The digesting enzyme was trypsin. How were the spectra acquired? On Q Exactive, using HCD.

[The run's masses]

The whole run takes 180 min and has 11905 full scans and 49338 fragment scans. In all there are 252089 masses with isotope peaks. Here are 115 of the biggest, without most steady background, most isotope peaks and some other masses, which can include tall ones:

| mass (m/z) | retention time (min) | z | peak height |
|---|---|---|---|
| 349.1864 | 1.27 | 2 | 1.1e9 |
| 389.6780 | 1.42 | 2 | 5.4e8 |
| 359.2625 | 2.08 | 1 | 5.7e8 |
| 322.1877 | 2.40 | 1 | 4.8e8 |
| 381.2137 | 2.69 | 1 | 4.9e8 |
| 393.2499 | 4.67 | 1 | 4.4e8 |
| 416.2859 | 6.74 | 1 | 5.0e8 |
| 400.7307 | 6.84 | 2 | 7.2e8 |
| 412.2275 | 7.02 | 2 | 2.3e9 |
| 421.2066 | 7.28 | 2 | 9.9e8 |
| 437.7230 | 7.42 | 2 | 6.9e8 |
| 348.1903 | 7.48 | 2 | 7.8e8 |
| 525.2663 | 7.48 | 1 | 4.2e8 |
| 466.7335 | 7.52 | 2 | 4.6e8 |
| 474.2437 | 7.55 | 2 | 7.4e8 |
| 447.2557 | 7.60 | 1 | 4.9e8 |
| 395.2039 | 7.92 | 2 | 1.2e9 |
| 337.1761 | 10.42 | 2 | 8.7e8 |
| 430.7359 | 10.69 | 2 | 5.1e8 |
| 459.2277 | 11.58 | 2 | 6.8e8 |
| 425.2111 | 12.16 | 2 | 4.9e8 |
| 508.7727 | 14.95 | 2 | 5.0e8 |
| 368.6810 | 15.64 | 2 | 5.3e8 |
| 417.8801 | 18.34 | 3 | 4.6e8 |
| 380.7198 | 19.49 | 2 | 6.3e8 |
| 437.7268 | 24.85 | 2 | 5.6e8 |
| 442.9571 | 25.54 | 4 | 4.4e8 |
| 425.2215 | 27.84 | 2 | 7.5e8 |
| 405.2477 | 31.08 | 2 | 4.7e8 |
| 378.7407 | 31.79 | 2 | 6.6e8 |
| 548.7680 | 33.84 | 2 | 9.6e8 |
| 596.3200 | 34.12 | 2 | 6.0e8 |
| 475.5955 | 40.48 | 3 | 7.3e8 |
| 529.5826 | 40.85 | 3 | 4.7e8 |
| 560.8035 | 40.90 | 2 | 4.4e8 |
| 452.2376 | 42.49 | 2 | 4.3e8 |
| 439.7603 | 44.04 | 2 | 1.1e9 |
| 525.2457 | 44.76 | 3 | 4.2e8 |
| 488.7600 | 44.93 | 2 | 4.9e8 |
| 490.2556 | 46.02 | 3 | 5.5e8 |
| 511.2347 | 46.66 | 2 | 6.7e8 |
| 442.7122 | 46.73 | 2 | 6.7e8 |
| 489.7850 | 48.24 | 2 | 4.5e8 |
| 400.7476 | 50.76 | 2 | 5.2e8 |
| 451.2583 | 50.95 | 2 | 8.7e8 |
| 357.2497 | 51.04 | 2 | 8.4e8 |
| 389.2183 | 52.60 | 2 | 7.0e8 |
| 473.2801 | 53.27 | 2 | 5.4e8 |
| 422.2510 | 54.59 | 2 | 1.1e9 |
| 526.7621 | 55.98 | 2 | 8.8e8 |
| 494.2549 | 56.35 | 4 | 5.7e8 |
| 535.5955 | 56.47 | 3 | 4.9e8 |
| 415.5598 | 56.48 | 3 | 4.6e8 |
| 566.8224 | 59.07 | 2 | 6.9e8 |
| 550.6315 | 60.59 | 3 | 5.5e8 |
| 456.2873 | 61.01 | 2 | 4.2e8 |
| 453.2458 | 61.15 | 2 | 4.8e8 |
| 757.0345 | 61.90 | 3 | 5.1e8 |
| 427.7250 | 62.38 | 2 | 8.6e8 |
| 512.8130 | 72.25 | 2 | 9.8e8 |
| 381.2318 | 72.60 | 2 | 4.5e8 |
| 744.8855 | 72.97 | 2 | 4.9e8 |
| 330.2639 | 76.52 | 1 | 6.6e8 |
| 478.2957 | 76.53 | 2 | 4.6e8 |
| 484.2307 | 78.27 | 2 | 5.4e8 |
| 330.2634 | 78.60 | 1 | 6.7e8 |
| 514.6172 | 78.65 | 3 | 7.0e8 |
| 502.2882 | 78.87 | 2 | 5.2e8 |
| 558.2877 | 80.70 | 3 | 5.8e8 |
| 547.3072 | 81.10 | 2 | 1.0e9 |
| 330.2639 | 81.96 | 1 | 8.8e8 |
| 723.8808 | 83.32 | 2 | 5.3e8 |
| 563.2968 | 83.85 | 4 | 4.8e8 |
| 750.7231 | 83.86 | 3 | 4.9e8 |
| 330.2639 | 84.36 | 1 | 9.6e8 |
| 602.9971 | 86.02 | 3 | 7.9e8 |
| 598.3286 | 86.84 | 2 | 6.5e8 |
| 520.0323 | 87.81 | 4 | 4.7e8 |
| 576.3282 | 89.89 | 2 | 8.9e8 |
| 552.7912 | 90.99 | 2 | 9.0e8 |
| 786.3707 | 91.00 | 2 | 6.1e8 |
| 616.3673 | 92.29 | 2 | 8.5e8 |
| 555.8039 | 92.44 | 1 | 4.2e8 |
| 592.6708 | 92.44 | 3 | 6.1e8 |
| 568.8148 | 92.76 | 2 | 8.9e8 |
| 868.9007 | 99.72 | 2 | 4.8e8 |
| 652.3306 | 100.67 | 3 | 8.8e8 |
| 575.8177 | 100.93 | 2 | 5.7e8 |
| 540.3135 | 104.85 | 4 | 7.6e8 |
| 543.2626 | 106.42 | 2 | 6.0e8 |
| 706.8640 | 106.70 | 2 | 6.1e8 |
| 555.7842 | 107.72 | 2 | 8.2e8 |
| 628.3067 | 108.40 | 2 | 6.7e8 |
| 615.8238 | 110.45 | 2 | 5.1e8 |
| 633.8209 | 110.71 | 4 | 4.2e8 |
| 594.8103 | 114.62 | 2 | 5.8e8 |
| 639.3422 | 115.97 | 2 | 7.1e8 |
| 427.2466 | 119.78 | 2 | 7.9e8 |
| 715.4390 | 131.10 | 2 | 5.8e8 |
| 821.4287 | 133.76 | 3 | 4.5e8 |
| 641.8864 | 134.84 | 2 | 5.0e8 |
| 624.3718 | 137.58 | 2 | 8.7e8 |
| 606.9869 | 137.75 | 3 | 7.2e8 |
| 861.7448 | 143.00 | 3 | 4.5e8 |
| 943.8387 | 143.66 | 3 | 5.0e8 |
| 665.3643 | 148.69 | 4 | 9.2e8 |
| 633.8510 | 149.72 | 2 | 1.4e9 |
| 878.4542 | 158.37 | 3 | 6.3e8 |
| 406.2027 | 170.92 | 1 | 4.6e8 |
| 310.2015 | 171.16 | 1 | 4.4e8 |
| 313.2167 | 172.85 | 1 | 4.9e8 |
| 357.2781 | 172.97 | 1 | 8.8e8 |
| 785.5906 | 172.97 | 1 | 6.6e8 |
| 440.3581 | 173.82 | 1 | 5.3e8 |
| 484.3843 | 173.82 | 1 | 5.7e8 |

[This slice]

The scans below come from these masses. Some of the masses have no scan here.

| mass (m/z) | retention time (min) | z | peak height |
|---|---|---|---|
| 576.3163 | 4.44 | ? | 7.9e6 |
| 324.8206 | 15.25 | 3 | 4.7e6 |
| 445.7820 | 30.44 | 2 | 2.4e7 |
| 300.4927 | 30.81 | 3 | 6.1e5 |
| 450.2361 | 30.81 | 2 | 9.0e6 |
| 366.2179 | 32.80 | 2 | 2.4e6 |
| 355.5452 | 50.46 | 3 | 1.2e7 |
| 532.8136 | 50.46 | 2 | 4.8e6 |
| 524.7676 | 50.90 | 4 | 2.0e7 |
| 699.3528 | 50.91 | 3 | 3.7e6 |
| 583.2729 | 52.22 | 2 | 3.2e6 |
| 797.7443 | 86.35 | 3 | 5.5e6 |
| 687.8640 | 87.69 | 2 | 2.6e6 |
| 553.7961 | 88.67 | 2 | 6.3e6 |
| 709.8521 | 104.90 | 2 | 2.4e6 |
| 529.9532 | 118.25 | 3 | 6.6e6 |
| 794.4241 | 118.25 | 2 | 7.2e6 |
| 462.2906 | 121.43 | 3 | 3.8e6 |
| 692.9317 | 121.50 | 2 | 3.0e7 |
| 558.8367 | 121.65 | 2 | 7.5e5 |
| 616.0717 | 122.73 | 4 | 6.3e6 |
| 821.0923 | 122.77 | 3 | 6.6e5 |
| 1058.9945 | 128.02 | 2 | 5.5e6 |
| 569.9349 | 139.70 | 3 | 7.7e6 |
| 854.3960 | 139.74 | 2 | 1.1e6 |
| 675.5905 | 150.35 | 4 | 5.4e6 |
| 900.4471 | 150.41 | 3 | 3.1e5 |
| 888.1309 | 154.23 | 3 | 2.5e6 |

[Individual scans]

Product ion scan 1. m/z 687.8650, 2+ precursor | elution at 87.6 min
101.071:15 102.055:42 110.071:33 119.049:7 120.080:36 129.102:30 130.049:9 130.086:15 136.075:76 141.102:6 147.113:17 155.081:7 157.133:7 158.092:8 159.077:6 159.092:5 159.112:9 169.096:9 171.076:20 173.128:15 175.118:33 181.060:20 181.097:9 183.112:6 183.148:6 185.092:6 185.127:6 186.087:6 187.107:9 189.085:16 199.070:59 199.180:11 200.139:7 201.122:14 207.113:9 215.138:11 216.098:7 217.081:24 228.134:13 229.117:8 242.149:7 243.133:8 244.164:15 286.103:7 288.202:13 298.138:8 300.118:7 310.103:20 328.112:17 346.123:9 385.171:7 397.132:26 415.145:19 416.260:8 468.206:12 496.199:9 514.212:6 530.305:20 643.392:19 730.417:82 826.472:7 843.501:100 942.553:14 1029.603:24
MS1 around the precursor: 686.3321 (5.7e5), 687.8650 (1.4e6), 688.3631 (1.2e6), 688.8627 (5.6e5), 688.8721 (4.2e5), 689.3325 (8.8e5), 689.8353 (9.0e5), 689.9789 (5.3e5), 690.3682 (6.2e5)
Match: unknown

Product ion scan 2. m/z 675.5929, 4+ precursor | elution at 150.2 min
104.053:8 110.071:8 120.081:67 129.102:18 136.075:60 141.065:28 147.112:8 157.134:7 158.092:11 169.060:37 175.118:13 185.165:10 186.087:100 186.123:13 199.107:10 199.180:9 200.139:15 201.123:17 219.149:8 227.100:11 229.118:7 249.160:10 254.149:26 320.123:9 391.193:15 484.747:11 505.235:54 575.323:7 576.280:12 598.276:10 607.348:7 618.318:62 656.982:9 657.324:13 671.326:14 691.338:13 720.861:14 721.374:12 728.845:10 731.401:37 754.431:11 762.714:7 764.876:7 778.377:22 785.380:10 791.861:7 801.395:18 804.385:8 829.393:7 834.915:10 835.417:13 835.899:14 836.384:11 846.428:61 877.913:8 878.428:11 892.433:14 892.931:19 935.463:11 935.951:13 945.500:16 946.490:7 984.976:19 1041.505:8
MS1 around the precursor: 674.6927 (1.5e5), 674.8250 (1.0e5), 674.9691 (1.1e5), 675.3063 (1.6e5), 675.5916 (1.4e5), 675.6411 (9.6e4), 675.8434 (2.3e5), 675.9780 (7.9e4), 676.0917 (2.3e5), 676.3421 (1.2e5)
Match: ANIDGFLVGGASLKPEFVDIINSRE + a potassium ion in place of a proton (+37.956 Da) (site open), probability 0.40
What each peak is: 391.19 y3; 505.24 y4; 618.32 y5; 731.40 y6; 846.43 y7; 945.50 y8; 878.43 y15++; 935.46 y17++; 762.71 y21+++; 186.09 b2; 804.39 b16++; 877.91 b17++; 984.98 b19++; 1041.51 b20++; 829.39 y7-NH3; 169.06 b2-NH3; 158.09 a2; 671.33 precursor-NH3++++; 201.12 int. SL; 229.12 int. ID; 320.12 int. DGF; 120.08 imm. F

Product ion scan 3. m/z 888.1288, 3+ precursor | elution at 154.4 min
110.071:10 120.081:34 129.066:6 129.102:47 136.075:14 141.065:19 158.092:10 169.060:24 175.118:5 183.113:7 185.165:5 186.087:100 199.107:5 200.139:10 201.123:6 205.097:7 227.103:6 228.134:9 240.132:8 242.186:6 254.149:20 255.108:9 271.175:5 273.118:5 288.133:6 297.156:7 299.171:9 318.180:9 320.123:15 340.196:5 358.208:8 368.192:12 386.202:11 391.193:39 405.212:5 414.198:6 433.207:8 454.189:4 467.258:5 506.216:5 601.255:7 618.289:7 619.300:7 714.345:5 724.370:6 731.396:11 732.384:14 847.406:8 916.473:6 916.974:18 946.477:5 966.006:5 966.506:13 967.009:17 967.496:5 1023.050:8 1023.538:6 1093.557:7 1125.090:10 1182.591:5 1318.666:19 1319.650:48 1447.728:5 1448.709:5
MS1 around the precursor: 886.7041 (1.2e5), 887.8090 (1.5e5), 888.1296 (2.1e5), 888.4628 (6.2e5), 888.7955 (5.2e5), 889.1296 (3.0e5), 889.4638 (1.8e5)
Match: ANIDGFLVGGASLKPEFVDIIN(+0.98)SRE, probability 0.99
What each peak is: 391.19 y3; 506.22 y4; 619.30 y5; 732.38 y6; 847.41 y7; 946.48 y8; 1093.56 y9; 1319.65 y11; 1447.73 y12; 724.37 y12++; 916.97 y17++; 966.51 y18++; 1023.05 y19++; 1125.09 y21++; 1182.59 y22++; 186.09 b2; 299.17 b3; 414.20 b4; 618.29 b6; 966.01 b19++; 169.06 b2-NH3; 454.19 b5-NH3; 601.26 b6-NH3; 714.35 b7-NH3; 158.09 a2; 271.18 a3; 386.20 a4; 129.07 int. GA; 183.11 int. SL-H2O; 199.11 int. PE-CO; 200.14 int. NI-CO; 201.12 int. SL; 205.10 int. GF; 227.10 int. PE; 228.13 int. NI; 242.19 int. LK; 273.12 int. GGAS; 318.18 int. GFL; 320.12 int. DGF; 433.21 int. IDGF; 120.08 imm. F; 967.01 y18++ isotope

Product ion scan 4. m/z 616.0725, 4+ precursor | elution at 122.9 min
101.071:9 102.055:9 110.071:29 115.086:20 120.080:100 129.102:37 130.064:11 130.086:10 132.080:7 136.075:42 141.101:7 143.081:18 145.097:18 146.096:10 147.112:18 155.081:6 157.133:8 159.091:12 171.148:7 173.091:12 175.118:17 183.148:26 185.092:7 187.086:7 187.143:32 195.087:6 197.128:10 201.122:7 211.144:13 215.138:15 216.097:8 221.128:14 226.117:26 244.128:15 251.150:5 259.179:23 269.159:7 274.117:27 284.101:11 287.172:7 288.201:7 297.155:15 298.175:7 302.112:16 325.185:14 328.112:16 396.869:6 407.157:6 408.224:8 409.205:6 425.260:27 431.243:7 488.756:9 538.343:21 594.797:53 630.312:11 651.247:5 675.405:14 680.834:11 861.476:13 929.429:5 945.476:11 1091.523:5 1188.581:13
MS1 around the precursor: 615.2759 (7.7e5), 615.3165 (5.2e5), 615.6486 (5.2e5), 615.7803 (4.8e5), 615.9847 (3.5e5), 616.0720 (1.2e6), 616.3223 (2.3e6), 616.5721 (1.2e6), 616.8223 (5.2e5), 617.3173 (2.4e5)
Match: AATAPINTFTITAPDDWHIHLR, probability 0.99
What each peak is: 175.12 y1; 288.20 y2; 425.26 y3; 538.34 y4; 675.41 y5; 861.48 y6; 431.24 y6++; 488.76 y7++; 1091.52 y8; 1188.58 y9; 594.80 y9++; 396.87 y9+++; 630.31 y10++; 680.83 y11++; 143.08 b2; 244.13 b3; 226.12 b3-H2O; 297.16 b4-H2O; 115.09 a2; 145.10 int. AT-CO; 155.08 int. AT-H2O; 173.09 int. AT; 183.15 int. PI-CO; 187.14 int. TI-CO; 197.13 int. TI-H2O; 211.14 int. PI; 215.14 int. TI; 216.10 int. NT; 251.15 int. HI; 274.12 int. DW-CO; 302.11 int. DW; 325.19 int. PIN; 328.11 int. PDD; 651.25 int. PDDWH; 110.07 imm. H; 120.08 imm. F; 159.09 imm. W

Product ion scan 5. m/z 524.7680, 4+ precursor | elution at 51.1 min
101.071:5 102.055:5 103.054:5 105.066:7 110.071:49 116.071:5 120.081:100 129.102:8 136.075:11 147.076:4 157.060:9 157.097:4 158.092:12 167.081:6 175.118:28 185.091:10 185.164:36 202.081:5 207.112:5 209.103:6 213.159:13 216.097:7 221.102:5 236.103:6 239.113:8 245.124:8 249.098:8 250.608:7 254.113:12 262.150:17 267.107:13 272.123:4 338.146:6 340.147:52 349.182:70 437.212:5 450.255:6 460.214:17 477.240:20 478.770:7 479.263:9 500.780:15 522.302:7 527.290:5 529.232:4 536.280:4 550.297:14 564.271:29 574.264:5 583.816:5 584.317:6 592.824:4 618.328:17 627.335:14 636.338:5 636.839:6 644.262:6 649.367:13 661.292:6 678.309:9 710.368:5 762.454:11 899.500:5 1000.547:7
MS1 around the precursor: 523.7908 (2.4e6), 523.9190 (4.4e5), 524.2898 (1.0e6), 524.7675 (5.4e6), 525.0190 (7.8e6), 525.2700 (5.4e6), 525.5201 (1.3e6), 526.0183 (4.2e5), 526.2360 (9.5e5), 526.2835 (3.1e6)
Match: LVEHAVLHTPSSFNSQSSR, probability 0.99
What each peak is: 175.12 y1; 262.15 y2; 349.18 y3; 477.24 y4; 564.27 y5; 678.31 y6; 213.16 b2; 479.26 b4; 550.30 b5; 649.37 b6; 762.45 b7; 899.50 b8; 450.26 b8++; 1000.55 b9; 500.78 b9++; 592.82 b11++; 636.34 b12++; 158.09 y1-NH3; 245.12 y2-NH3; 460.21 y4-NH3; 661.29 y6-NH3; 583.82 b11-H2O++; 627.34 b12-H2O++; 185.16 a2; 522.30 a5; 157.10 int. PS-CO; 167.08 int. PS-H2O; 185.09 int. PS; 202.08 int. NS; 209.10 int. HA; 216.10 int. SQ; 221.10 int. HT-H2O; 239.11 int. HT; 249.10 int. EH-H2O; 254.11 int. PSS-H2O; 267.11 int. EH; 272.12 int. PSS; 338.15 int. EHA; 437.21 int. VEHA; 101.07 imm. Q; 102.06 imm. E; 110.07 imm. H; 120.08 imm. F; 584.32 b11-H2O++ isotope; 636.84 b12++ isotope

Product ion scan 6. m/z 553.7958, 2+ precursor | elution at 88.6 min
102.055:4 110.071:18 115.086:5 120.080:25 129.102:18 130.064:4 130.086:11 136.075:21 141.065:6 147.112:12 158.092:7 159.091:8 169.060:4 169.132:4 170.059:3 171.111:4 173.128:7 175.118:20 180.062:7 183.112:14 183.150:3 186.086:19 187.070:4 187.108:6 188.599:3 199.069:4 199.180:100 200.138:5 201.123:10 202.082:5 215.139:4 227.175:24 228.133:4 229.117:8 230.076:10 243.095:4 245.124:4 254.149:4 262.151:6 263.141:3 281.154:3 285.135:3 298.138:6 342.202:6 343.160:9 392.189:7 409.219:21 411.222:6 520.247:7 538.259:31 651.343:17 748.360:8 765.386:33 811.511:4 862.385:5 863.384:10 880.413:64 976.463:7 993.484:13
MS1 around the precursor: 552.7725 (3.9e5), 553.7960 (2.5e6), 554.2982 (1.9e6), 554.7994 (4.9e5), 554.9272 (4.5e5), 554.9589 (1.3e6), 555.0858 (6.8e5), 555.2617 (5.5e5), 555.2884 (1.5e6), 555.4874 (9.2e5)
Match: LLDNLEFSR, probability 0.99
What each peak is: 175.12 y1; 262.15 y2; 409.22 y3; 538.26 y4; 651.34 y5; 765.39 y6; 880.41 y7; 227.18 b2; 342.20 b3; 158.09 y1-NH3; 245.12 y2-NH3; 392.19 y3-NH3; 520.25 y4-H2O; 748.36 y6-NH3; 863.38 y7-NH3; 976.46 y8-NH3; 199.18 a2; 200.14 int. NL-CO; 201.12 int. LD-CO; 202.08 int. DN-CO; 228.13 int. NL; 229.12 int. LD; 230.08 int. DN; 343.16 int. LDN; 102.06 imm. E; 120.08 imm. F

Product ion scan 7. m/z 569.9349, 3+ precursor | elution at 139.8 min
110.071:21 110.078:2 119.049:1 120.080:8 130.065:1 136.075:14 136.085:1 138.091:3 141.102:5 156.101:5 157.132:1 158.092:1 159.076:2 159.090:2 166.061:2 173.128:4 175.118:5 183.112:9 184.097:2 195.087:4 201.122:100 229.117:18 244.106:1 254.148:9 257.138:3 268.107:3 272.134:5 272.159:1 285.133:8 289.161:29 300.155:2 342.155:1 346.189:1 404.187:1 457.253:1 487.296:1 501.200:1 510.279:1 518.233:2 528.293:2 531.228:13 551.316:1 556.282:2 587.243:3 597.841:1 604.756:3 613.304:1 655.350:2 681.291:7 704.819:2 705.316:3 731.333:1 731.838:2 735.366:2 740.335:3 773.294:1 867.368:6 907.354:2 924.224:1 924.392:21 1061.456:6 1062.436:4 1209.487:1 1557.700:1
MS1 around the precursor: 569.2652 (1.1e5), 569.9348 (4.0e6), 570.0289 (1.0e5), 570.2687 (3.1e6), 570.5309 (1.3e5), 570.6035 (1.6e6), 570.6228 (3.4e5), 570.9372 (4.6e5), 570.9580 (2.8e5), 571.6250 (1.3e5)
Match: DLASLFHGWYNDNR, probability 0.99
What each peak is: 175.12 y1; 289.16 y2; 404.19 y3; 518.23 y4; 681.29 y5; 867.37 y6; 924.39 y7; 1061.46 y8; 531.23 y8++; 604.76 y9++; 704.82 y11++; 740.34 y12++; 229.12 b2; 300.16 b3; 158.09 y1-NH3; 272.13 y2-NH3; 501.20 y4-NH3; 731.33 y12-H2O++; 201.12 a2; 272.16 a3; 159.08 int. AS; 195.09 int. HG; 244.11 int. GW; 257.14 int. FH-CO; 285.13 int. FH; 342.16 int. FHG; 110.07 imm. H; 120.08 imm. F; 136.08 imm. Y; 159.09 imm. W; 705.32 y11++ isotope; 731.84 y12-H2O++ isotope

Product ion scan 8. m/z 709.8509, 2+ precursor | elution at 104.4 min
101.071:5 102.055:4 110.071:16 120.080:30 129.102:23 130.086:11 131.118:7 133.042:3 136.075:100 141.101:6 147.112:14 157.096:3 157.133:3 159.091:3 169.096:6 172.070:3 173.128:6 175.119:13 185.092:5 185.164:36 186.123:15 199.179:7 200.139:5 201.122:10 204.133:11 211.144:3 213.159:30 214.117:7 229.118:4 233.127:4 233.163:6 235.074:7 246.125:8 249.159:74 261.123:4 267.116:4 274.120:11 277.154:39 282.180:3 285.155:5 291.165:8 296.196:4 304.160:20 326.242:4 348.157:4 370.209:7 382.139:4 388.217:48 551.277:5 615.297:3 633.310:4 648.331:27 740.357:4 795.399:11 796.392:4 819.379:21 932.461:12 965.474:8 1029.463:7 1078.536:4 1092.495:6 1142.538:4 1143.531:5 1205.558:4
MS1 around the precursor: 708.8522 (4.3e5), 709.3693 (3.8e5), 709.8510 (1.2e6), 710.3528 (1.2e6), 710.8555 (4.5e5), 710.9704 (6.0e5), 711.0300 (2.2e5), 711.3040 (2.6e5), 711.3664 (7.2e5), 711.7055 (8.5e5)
Match: YLLSM(+15.99)FPYPSGK, probability 0.95
What each peak is: 147.11 y1; 204.13 y2; 291.17 y3; 388.22 y4; 551.28 y5; 648.33 y6; 795.40 y7; 1029.46 y9; 277.15 b2; 129.10 y1-H2O; 130.09 y1-NH3; 186.12 y2-H2O; 370.21 y4-H2O; 965.47 y9-CH4SO; 249.16 a2; 157.10 int. PS-CO; 173.13 int. LS-CO; 185.09 int. PS; 201.12 int. LS; 233.13 int. PY-CO; 235.07 int. SM(+15.99); 261.12 int. PY; 348.16 int. LSM(+15.99); 382.14 int. SM(+15.99)F; 120.08 imm. F; 136.08 imm. Y

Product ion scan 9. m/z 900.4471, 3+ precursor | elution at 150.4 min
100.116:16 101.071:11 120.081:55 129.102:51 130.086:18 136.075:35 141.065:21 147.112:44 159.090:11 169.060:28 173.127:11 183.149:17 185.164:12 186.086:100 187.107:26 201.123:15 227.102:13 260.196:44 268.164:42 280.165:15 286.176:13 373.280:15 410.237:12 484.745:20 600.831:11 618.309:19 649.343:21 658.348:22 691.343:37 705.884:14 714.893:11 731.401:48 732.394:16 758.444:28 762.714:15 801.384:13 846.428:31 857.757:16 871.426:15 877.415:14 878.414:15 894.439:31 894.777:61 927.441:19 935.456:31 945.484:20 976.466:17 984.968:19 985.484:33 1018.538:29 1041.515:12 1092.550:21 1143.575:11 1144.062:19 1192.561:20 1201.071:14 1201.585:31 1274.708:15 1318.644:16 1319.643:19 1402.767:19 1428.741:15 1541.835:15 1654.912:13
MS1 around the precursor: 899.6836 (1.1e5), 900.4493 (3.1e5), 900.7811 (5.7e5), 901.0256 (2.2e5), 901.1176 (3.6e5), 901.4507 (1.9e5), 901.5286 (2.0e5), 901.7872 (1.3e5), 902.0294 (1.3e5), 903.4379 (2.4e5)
Match: unassigned

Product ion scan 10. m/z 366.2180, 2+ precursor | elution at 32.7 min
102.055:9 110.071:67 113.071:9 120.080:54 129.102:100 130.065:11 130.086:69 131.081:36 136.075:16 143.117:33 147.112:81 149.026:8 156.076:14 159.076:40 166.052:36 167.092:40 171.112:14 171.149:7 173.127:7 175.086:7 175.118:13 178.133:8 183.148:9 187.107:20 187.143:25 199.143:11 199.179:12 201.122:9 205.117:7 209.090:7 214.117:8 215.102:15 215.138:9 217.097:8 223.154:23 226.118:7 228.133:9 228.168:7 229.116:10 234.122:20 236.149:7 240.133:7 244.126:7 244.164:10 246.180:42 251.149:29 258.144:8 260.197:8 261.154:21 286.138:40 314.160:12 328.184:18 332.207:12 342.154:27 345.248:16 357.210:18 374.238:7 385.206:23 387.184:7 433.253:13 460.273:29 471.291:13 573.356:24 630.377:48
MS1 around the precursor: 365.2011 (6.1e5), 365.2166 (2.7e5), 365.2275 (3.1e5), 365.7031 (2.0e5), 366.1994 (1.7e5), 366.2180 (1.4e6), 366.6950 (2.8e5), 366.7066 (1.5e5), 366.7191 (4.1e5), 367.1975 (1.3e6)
Match: TGLDVVK, probability 0.99
What each peak is: 147.11 y1; 246.18 y2; 345.25 y3; 460.27 y4; 573.36 y5; 630.38 y6; 159.08 b2; 387.18 b4; 129.10 y1-H2O; 130.09 y1-NH3; 228.17 y2-H2O; 131.08 a2; 244.16 a3; 357.21 precursor-H2O++; 286.14 int. GLD; 328.18 int. LDV; 385.21 int. GLDV

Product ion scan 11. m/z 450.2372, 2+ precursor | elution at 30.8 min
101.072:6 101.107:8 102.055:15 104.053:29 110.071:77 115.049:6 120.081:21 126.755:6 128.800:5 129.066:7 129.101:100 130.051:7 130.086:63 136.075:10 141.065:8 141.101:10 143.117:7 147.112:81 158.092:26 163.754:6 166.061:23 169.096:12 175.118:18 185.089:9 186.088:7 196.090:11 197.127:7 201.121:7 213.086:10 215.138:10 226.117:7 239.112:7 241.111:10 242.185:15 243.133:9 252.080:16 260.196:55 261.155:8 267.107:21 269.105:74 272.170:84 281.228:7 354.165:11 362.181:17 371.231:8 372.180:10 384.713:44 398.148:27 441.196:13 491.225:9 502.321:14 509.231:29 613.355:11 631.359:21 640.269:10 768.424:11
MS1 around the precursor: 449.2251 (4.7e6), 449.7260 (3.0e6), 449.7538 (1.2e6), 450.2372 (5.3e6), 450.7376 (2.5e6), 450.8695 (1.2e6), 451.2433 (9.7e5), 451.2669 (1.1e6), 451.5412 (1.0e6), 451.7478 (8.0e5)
Match: MHELELK, probability 0.98
What each peak is: 147.11 y1; 260.20 y2; 502.32 y4; 631.36 y5; 768.42 y6; 384.71 y6++; 269.11 b2; 398.15 b3; 640.27 b5; 129.10 y1-H2O; 130.09 y1-NH3; 242.19 y2-H2O; 371.23 y3-H2O; 613.36 y5-H2O; 241.11 a2; 215.14 int. EL-CO; 239.11 int. HE-CO; 243.13 int. EL; 267.11 int. HE; 509.23 int. HELE; 101.11 imm. K; 102.06 imm. E; 104.05 imm. M; 110.07 imm. H

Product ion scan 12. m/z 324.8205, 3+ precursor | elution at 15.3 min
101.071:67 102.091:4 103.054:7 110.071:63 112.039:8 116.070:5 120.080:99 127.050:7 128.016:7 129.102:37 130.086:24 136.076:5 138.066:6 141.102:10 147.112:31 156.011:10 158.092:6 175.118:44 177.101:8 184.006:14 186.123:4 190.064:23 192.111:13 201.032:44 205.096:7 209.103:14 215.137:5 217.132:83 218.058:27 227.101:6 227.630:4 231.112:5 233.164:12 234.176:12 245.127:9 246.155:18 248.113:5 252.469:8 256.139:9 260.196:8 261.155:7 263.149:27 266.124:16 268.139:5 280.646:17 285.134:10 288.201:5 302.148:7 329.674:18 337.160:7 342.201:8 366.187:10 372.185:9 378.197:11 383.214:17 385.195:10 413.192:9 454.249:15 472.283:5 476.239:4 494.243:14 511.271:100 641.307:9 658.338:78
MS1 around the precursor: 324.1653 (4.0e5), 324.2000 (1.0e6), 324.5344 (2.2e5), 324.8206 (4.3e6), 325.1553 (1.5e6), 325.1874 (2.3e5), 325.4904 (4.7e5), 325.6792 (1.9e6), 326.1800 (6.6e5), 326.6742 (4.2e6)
Match: GC(+57.02)PFGAHAR, probability 0.99
What each peak is: 175.12 y1; 246.16 y2; 383.21 y3; 192.11 y3++; 454.25 y4; 227.63 y4++; 511.27 y5; 256.14 y5++; 658.34 y6; 329.67 y6++; 378.20 y7++; 252.47 y7+++; 218.06 b2; 158.09 y1-NH3; 366.19 y3-NH3; 494.24 y5-NH3; 641.31 y6-NH3; 190.06 a2; 177.10 int. FG-CO; 205.10 int. FG; 209.10 int. AH; 217.13 int. PF-CO; 245.13 int. PF; 266.12 int. GAH; 302.15 int. PFG; 337.16 int. GAHA; 413.19 int. FGAH; 110.07 imm. H; 120.08 imm. F

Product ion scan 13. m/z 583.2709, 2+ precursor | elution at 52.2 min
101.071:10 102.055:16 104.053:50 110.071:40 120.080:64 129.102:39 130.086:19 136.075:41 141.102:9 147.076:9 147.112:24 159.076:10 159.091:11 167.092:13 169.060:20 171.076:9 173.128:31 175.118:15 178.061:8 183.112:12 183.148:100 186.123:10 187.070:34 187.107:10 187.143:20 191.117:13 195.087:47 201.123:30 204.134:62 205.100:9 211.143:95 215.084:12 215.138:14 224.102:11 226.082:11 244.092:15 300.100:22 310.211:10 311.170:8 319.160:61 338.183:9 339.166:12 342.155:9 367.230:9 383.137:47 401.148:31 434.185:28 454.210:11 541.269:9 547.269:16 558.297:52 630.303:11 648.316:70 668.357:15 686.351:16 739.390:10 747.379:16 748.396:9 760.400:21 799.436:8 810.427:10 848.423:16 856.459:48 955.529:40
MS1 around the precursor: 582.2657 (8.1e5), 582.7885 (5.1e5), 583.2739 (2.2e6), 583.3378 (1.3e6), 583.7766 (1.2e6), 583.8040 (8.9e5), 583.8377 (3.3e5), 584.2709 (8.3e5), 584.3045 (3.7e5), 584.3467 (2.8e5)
Match: EGMTVTLDN(+0.98)GK, probability 0.99
What each peak is: 147.11 y1; 204.13 y2; 319.16 y3; 434.19 y4; 547.27 y5; 648.32 y6; 747.38 y7; 848.42 y8; 187.07 b2; 129.10 y1-H2O; 130.09 y1-NH3; 186.12 y2-H2O; 187.11 y2-NH3; 630.30 y6-H2O; 169.06 b2-H2O; 300.10 b3-H2O; 401.15 b4-H2O; 102.06 a1; 159.08 a2; 104.05 imm. M

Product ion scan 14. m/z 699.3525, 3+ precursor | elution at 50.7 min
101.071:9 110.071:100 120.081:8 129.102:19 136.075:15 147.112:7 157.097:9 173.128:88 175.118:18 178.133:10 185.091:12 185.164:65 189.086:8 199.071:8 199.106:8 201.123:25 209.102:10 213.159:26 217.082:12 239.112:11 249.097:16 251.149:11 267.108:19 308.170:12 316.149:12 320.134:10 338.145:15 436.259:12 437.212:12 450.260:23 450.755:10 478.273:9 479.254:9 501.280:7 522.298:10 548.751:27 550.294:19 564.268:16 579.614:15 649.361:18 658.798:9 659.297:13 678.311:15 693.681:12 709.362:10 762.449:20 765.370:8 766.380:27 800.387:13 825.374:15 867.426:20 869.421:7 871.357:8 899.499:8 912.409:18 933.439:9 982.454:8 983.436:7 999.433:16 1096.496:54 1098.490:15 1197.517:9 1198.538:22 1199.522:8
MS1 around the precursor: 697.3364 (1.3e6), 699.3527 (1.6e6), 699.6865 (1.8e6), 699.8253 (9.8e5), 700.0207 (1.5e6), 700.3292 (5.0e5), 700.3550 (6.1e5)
Same neutral mass as scan 5, at another charge and at about the same time. The peaks in common include that scan's b5, b6, b7, b8, b8++, y1, y5 and y6.
Match: LVEHAVLHTPSSFNSQSSR, probability 0.99
What each peak is: 175.12 y1; 564.27 y5; 678.31 y6; 825.37 y7; 912.41 y8; 999.43 y9; 1096.50 y10; 548.75 y10++; 1197.52 y11; 213.16 b2; 479.25 b4; 550.29 b5; 649.36 b6; 762.45 b7; 899.50 b8; 450.26 b8++; 658.80 y12-H2O++; 659.30 y12-NH3++; 765.37 y14-NH3++; 800.39 y15-H2O++; 869.42 y16-NH3++; 933.44 y17-H2O++; 185.16 a2; 522.30 a5; 693.68 precursor-NH3+++; 157.10 int. PS-CO; 185.09 int. PS; 199.11 int. TP; 209.10 int. HA; 239.11 int. HT; 249.10 int. EH-H2O; 251.15 int. LH; 267.11 int. EH; 308.17 int. HAV; 320.13 int. EHA-H2O; 338.15 int. EHA; 437.21 int. VEHA; 101.07 imm. Q; 110.07 imm. H; 120.08 imm. F

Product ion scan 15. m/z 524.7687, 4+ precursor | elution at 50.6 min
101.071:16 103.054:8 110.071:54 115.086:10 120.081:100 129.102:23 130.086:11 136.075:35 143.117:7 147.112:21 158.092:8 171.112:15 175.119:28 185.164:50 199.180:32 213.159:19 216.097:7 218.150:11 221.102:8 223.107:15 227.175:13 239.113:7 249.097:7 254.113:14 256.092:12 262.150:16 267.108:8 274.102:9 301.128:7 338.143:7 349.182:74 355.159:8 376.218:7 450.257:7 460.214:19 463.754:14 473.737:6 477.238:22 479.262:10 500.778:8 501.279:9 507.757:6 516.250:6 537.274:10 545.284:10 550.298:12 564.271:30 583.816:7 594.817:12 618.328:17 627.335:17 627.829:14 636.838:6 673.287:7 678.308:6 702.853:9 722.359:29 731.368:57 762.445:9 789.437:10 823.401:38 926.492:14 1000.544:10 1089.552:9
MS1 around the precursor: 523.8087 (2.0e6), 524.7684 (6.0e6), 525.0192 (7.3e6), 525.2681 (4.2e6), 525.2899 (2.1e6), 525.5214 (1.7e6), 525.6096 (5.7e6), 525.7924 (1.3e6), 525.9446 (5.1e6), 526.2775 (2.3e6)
The same precursor as scan 5. Shared peaks include scan 5's b9, b9++, y1, y2, y3, y4, y5 and y6.
Match: LVEHAVLHTPSSFNSQSSR, probability 0.99
What each peak is: 175.12 y1; 262.15 y2; 349.18 y3; 477.24 y4; 564.27 y5; 678.31 y6; 516.25 y14+++; 213.16 b2; 479.26 b4; 550.30 b5; 762.45 b7; 450.26 b8++; 1000.54 b9; 500.78 b9++; 158.09 y1-NH3; 460.21 y4-NH3; 583.82 b11-H2O++; 627.34 b12-H2O++; 185.16 a2; 143.12 int. AV-CO; 171.11 int. AV; 216.10 int. SQ; 221.10 int. HT-H2O; 239.11 int. HT; 249.10 int. EH-H2O; 267.11 int. EH; 338.14 int. EHA; 101.07 imm. Q; 110.07 imm. H; 120.08 imm. F; 501.28 b9++ isotope

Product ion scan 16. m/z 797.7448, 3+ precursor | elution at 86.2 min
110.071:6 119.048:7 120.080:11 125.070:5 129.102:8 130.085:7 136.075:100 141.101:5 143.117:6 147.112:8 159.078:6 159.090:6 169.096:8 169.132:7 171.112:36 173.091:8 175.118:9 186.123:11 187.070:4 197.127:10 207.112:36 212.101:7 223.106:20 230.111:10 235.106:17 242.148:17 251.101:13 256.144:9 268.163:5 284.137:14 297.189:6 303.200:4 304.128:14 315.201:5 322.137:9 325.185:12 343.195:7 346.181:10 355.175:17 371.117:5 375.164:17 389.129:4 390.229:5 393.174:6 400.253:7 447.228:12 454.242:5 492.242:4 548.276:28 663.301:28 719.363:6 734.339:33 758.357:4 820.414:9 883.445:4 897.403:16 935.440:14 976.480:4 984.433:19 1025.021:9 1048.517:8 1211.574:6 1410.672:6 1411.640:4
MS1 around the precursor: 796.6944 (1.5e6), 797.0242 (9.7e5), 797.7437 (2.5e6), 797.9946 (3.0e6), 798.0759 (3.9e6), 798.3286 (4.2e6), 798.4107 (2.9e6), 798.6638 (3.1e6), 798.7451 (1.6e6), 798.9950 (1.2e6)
Match: IGATPWAVK(+57.02)AQYIDTSNQSGVK, probability 0.70
What each peak is: 147.11 y1; 303.20 y3; 390.23 y4; 719.36 y7; 820.41 y8; 935.44 y9; 1048.52 y10; 1211.57 y11; 1410.67 y13; 883.45 y16++; 976.48 y17++; 1025.02 y18++; 171.11 b2; 242.15 b3; 343.20 b4; 129.10 y1-H2O; 130.09 y1-NH3; 325.19 b4-H2O; 143.12 a2; 315.20 a4; 212.10 int. GAT-H2O; 230.11 int. GAT; 355.18 int. PWA; 454.24 int. PWAV; 548.28 int. K(+57.02)AQY; 136.08 imm. Y; 159.09 imm. W

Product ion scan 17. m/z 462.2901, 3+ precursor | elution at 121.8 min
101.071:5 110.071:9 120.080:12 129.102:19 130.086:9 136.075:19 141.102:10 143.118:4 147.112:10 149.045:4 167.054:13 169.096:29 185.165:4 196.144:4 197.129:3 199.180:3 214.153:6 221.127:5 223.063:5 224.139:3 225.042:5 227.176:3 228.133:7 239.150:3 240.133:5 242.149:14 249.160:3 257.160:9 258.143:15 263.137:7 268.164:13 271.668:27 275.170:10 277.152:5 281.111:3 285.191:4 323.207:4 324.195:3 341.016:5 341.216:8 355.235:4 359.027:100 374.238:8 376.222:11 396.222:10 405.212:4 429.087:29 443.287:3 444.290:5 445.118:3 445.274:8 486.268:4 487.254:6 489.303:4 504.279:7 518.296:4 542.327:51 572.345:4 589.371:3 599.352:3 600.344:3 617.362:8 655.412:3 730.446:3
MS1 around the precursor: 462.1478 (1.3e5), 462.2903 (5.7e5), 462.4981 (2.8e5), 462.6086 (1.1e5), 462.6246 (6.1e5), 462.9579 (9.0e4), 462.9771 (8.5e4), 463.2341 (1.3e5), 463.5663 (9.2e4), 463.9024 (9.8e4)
Match: QIVYLLIPAVQK, probability 0.99
What each peak is: 147.11 y1; 275.17 y2; 374.24 y3; 445.27 y4; 542.33 y5; 271.67 y5++; 655.41 y6; 242.15 b2; 341.22 b3; 504.28 b4; 617.36 b5; 730.45 b6; 129.10 y1-H2O; 130.09 y1-NH3; 257.16 y2-H2O; 258.14 y2-NH3; 224.14 b2-H2O; 323.21 b3-H2O; 486.27 b4-H2O; 487.25 b4-NH3; 599.35 b5-H2O; 101.07 a1; 214.15 a2; 589.37 a5; 268.16 int. PAV; 376.22 int. IVY; 396.22 int. PAVQ; 489.30 int. IVYL; 136.08 imm. Y

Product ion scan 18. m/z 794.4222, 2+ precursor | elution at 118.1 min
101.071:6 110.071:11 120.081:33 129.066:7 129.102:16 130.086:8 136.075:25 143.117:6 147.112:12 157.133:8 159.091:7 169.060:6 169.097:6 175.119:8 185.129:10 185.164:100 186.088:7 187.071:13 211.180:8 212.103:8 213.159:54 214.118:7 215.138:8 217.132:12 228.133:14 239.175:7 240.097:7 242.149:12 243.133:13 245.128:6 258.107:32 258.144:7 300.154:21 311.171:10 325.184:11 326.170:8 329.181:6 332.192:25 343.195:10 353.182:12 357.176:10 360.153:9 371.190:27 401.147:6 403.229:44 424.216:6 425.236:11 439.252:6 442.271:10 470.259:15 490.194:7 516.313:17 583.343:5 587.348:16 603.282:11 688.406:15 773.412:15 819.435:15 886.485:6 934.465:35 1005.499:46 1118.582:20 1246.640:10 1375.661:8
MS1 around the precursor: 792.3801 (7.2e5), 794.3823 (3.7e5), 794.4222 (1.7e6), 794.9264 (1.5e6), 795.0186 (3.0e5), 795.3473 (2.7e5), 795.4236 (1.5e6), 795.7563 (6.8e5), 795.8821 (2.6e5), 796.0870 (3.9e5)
Match: VLEGALADMTAIAGQK, probability 0.99
What each peak is: 147.11 y1; 332.19 y3; 403.23 y4; 516.31 y5; 587.35 y6; 819.44 y8; 934.47 y9; 1005.50 y10; 1118.58 y11; 1246.64 y13; 213.16 b2; 470.26 b5; 583.34 b6; 129.10 y1-H2O; 130.09 y1-NH3; 258.14 y2-NH3; 185.16 a2; 129.07 int. GA; 157.13 int. AL-CO; 169.06 int. EG-H2O; 185.13 int. AL; 186.09 int. GQ; 187.07 int. EG; 215.14 int. LE-CO; 240.10 int. EGA-H2O; 242.15 int. GAL; 243.13 int. LE; 258.11 int. EGA; 300.15 int. LEG; 371.19 int. LEGA; 101.07 imm. Q

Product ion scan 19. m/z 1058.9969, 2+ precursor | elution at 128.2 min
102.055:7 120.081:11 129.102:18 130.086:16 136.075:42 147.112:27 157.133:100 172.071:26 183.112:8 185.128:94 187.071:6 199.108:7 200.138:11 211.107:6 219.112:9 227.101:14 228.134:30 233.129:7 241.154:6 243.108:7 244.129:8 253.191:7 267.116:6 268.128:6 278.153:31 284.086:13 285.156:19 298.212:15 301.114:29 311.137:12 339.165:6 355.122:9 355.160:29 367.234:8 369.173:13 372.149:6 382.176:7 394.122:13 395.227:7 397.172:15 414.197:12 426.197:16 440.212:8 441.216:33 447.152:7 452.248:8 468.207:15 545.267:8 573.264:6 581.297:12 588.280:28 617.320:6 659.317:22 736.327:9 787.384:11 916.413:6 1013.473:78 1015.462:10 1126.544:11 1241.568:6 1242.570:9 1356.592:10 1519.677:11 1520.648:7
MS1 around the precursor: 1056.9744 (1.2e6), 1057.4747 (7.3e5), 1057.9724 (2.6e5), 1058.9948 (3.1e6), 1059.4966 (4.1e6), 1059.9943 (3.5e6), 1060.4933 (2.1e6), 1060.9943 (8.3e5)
Match: AILNGEYDDLPEQAFYMK, probability 0.99
What each peak is: 147.11 y1; 278.15 y2; 441.22 y3; 588.28 y4; 659.32 y5; 787.38 y6; 916.41 y7; 1013.47 y8; 1126.54 y9; 1241.57 y10; 1356.59 y11; 1519.68 y12; 185.13 b2; 298.21 b3; 129.10 y1-H2O; 130.09 y1-NH3; 395.23 b4-NH3; 452.25 b5-NH3; 581.30 b6-NH3; 157.13 a2; 172.07 int. NG; 187.07 int. GE; 199.11 int. PE-CO; 200.14 int. LN-CO; 219.11 int. AF; 227.10 int. PE; 228.13 int. LN; 285.16 int. LNG; 301.11 int. NGE; 311.14 int. FY; 355.16 int. PEQ; 382.18 int. AFY; 394.12 int. YDD; 414.20 int. LNGE; 426.20 int. PEQA; 573.26 int. PEQAF; 736.33 int. PEQAFY; 102.06 imm. E; 120.08 imm. F; 136.08 imm. Y

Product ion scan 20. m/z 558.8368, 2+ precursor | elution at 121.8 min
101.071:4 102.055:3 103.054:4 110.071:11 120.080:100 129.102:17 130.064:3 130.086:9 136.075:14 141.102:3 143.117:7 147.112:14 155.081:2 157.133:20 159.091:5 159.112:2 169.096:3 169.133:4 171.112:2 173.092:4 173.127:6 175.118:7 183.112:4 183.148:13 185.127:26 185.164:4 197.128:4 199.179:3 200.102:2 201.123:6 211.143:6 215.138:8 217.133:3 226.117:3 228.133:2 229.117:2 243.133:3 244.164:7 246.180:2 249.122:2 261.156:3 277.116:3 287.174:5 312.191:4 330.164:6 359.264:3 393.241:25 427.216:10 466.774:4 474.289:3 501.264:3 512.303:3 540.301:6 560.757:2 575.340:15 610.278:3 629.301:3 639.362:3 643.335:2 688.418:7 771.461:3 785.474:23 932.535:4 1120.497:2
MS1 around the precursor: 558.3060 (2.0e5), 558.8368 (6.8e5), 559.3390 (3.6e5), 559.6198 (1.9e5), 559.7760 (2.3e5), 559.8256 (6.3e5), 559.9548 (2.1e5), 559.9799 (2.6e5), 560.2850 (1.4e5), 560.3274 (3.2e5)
Match: LAFPITDLVK, probability 0.99
What each peak is: 147.11 y1; 246.18 y2; 359.26 y3; 474.29 y4; 575.34 y5; 688.42 y6; 785.47 y7; 393.24 y7++; 932.54 y8; 466.77 y8++; 185.13 b2; 129.10 y1-H2O; 130.09 y1-NH3; 157.13 a2; 183.15 int. PI-CO; 197.13 int. IT-H2O; 201.12 int. DL-CO; 211.14 int. PI; 215.14 int. IT; 229.12 int. DL; 312.19 int. PIT; 330.16 int. ITD; 427.22 int. PITD; 540.30 int. PITDL; 120.08 imm. F

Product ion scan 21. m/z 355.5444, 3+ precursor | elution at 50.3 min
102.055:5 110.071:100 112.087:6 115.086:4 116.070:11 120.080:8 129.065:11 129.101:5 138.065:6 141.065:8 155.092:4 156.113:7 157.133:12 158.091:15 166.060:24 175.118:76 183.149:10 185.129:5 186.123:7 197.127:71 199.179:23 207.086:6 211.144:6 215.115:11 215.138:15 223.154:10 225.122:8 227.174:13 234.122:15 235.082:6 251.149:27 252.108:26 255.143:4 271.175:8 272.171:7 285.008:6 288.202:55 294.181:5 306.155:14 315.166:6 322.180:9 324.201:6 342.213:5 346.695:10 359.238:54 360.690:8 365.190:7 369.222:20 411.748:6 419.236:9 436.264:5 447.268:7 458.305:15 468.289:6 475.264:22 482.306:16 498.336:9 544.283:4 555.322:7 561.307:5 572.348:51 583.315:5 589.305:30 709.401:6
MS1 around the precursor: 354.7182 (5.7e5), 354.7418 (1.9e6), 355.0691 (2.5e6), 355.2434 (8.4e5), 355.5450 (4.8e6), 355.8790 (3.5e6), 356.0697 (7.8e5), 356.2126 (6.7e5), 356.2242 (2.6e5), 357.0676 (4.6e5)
Match: ELIHNVALR, probability 0.99
What each peak is: 175.12 y1; 288.20 y2; 359.24 y3; 458.31 y4; 572.35 y5; 709.40 y6; 411.75 y7++; 468.29 y8++; 158.09 y1-NH3; 271.18 y2-NH3; 342.21 y3-NH3; 555.32 y5-NH3; 346.70 y6-NH3++; 225.12 b2-H2O; 475.26 b4-H2O; 589.31 b5-H2O; 102.06 a1; 215.14 a2; 157.13 int. AL-CO; 185.13 int. AL; 199.18 int. LI-CO; 223.15 int. IH-CO; 227.17 int. LI; 251.15 int. IH; 252.11 int. HN; 365.19 int. IHN; 110.07 imm. H; 112.09 imm. R-NH3

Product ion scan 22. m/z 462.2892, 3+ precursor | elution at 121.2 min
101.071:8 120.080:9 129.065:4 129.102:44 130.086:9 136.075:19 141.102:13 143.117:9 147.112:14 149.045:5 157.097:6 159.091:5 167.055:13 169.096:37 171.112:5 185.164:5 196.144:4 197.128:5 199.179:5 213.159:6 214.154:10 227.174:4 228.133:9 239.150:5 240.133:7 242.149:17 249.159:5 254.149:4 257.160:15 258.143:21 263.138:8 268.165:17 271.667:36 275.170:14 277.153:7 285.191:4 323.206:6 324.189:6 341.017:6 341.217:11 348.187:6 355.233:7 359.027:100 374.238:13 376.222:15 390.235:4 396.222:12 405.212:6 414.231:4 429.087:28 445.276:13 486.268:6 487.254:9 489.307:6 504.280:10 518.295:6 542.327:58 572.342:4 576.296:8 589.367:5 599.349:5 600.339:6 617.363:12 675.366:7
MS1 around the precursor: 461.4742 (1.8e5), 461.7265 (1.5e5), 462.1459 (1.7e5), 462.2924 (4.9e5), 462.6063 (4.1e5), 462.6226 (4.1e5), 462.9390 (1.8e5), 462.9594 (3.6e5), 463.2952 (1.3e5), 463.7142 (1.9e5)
The same precursor as scan 17. Shared peaks include that scan's b4, b5, y1, y2, y3, y4, y5 and y5++.
Match: QIVYLLIPAVQK, probability 0.99
What each peak is: 147.11 y1; 275.17 y2; 374.24 y3; 445.28 y4; 542.33 y5; 271.67 y5++; 242.15 b2; 341.22 b3; 504.28 b4; 617.36 b5; 129.10 y1-H2O; 130.09 y1-NH3; 257.16 y2-H2O; 258.14 y2-NH3; 323.21 b3-H2O; 324.19 b3-NH3; 486.27 b4-H2O; 487.25 b4-NH3; 599.35 b5-H2O; 600.34 b5-NH3; 101.07 a1; 214.15 a2; 589.37 a5; 268.17 int. PAV; 376.22 int. IVY; 390.24 int. YLL; 396.22 int. PAVQ; 489.31 int. IVYL; 136.08 imm. Y

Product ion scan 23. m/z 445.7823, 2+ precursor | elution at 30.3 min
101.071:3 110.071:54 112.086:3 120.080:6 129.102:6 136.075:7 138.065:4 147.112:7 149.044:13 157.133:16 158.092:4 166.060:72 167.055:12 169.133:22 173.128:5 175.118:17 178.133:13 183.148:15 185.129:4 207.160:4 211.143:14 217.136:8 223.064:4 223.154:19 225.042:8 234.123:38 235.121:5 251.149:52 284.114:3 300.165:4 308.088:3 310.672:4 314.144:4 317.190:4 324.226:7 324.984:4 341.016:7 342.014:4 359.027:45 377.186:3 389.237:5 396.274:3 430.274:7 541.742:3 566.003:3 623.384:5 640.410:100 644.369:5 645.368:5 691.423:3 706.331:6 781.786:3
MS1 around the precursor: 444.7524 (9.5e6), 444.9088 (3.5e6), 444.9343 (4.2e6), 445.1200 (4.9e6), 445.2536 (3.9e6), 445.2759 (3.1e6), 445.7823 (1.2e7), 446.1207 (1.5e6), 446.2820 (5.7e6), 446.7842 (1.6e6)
Match: IHPILAAR, probability 0.85
What each peak is: 175.12 y1; 317.19 y3; 430.27 y4; 640.41 y6; 389.24 y7++; 251.15 b2; 158.09 y1-NH3; 300.17 y3-NH3; 623.38 y6-NH3; 223.15 a2; 157.13 int. LA-CO; 183.15 int. PI-CO; 185.13 int. LA; 211.14 int. PI; 324.23 int. PIL; 110.07 imm. H; 112.09 imm. R-NH3

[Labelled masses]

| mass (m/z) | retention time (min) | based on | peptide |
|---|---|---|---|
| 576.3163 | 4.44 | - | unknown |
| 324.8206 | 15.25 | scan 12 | GC(+57.02)PFGAHAR |
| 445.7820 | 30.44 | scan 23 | IHPILAAR |
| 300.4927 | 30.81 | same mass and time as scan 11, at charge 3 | MHELELK |
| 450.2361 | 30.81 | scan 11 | MHELELK |
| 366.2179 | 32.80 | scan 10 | TGLDVVK |
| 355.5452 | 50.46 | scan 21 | ELIHNVALR |
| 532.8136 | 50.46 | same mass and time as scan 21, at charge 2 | ELIHNVALR |
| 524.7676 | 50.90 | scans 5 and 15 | LVEHAVLHTPSSFNSQSSR |
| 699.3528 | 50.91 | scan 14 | LVEHAVLHTPSSFNSQSSR |
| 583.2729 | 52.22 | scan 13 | EGMTVTLDN(+0.98)GK |
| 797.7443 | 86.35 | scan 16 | IGATPWAVK(+57.02)AQYIDTSNQSGVK (uncertain) |
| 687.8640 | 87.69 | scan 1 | unknown |
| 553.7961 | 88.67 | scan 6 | LLDNLEFSR |
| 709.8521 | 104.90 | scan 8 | YLLSM(+15.99)FPYPSGK |
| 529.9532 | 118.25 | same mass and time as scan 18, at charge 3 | VLEGALADMTAIAGQK |
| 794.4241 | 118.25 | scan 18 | VLEGALADMTAIAGQK |
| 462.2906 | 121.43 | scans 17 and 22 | QIVYLLIPAVQK |
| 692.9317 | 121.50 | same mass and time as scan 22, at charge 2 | QIVYLLIPAVQK |
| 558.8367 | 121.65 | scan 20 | LAFPITDLVK |
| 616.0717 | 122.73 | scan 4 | AATAPINTFTITAPDDWHIHLR |
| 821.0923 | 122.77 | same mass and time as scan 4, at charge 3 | AATAPINTFTITAPDDWHIHLR |
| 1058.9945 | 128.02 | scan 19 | AILNGEYDDLPEQAFYMK |
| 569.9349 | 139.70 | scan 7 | DLASLFHGWYNDNR |
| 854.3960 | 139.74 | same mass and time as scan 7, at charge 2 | DLASLFHGWYNDNR |
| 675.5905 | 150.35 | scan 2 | ANIDGFLVGGASLKPEFVDIINSRE with a potassium ion in place of a proton (+37.956 Da) (unlocalised) (only a guess) |
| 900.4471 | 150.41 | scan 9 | unknown |
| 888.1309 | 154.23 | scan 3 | ANIDGFLVGGASLKPEFVDIIN(+0.98)SRE |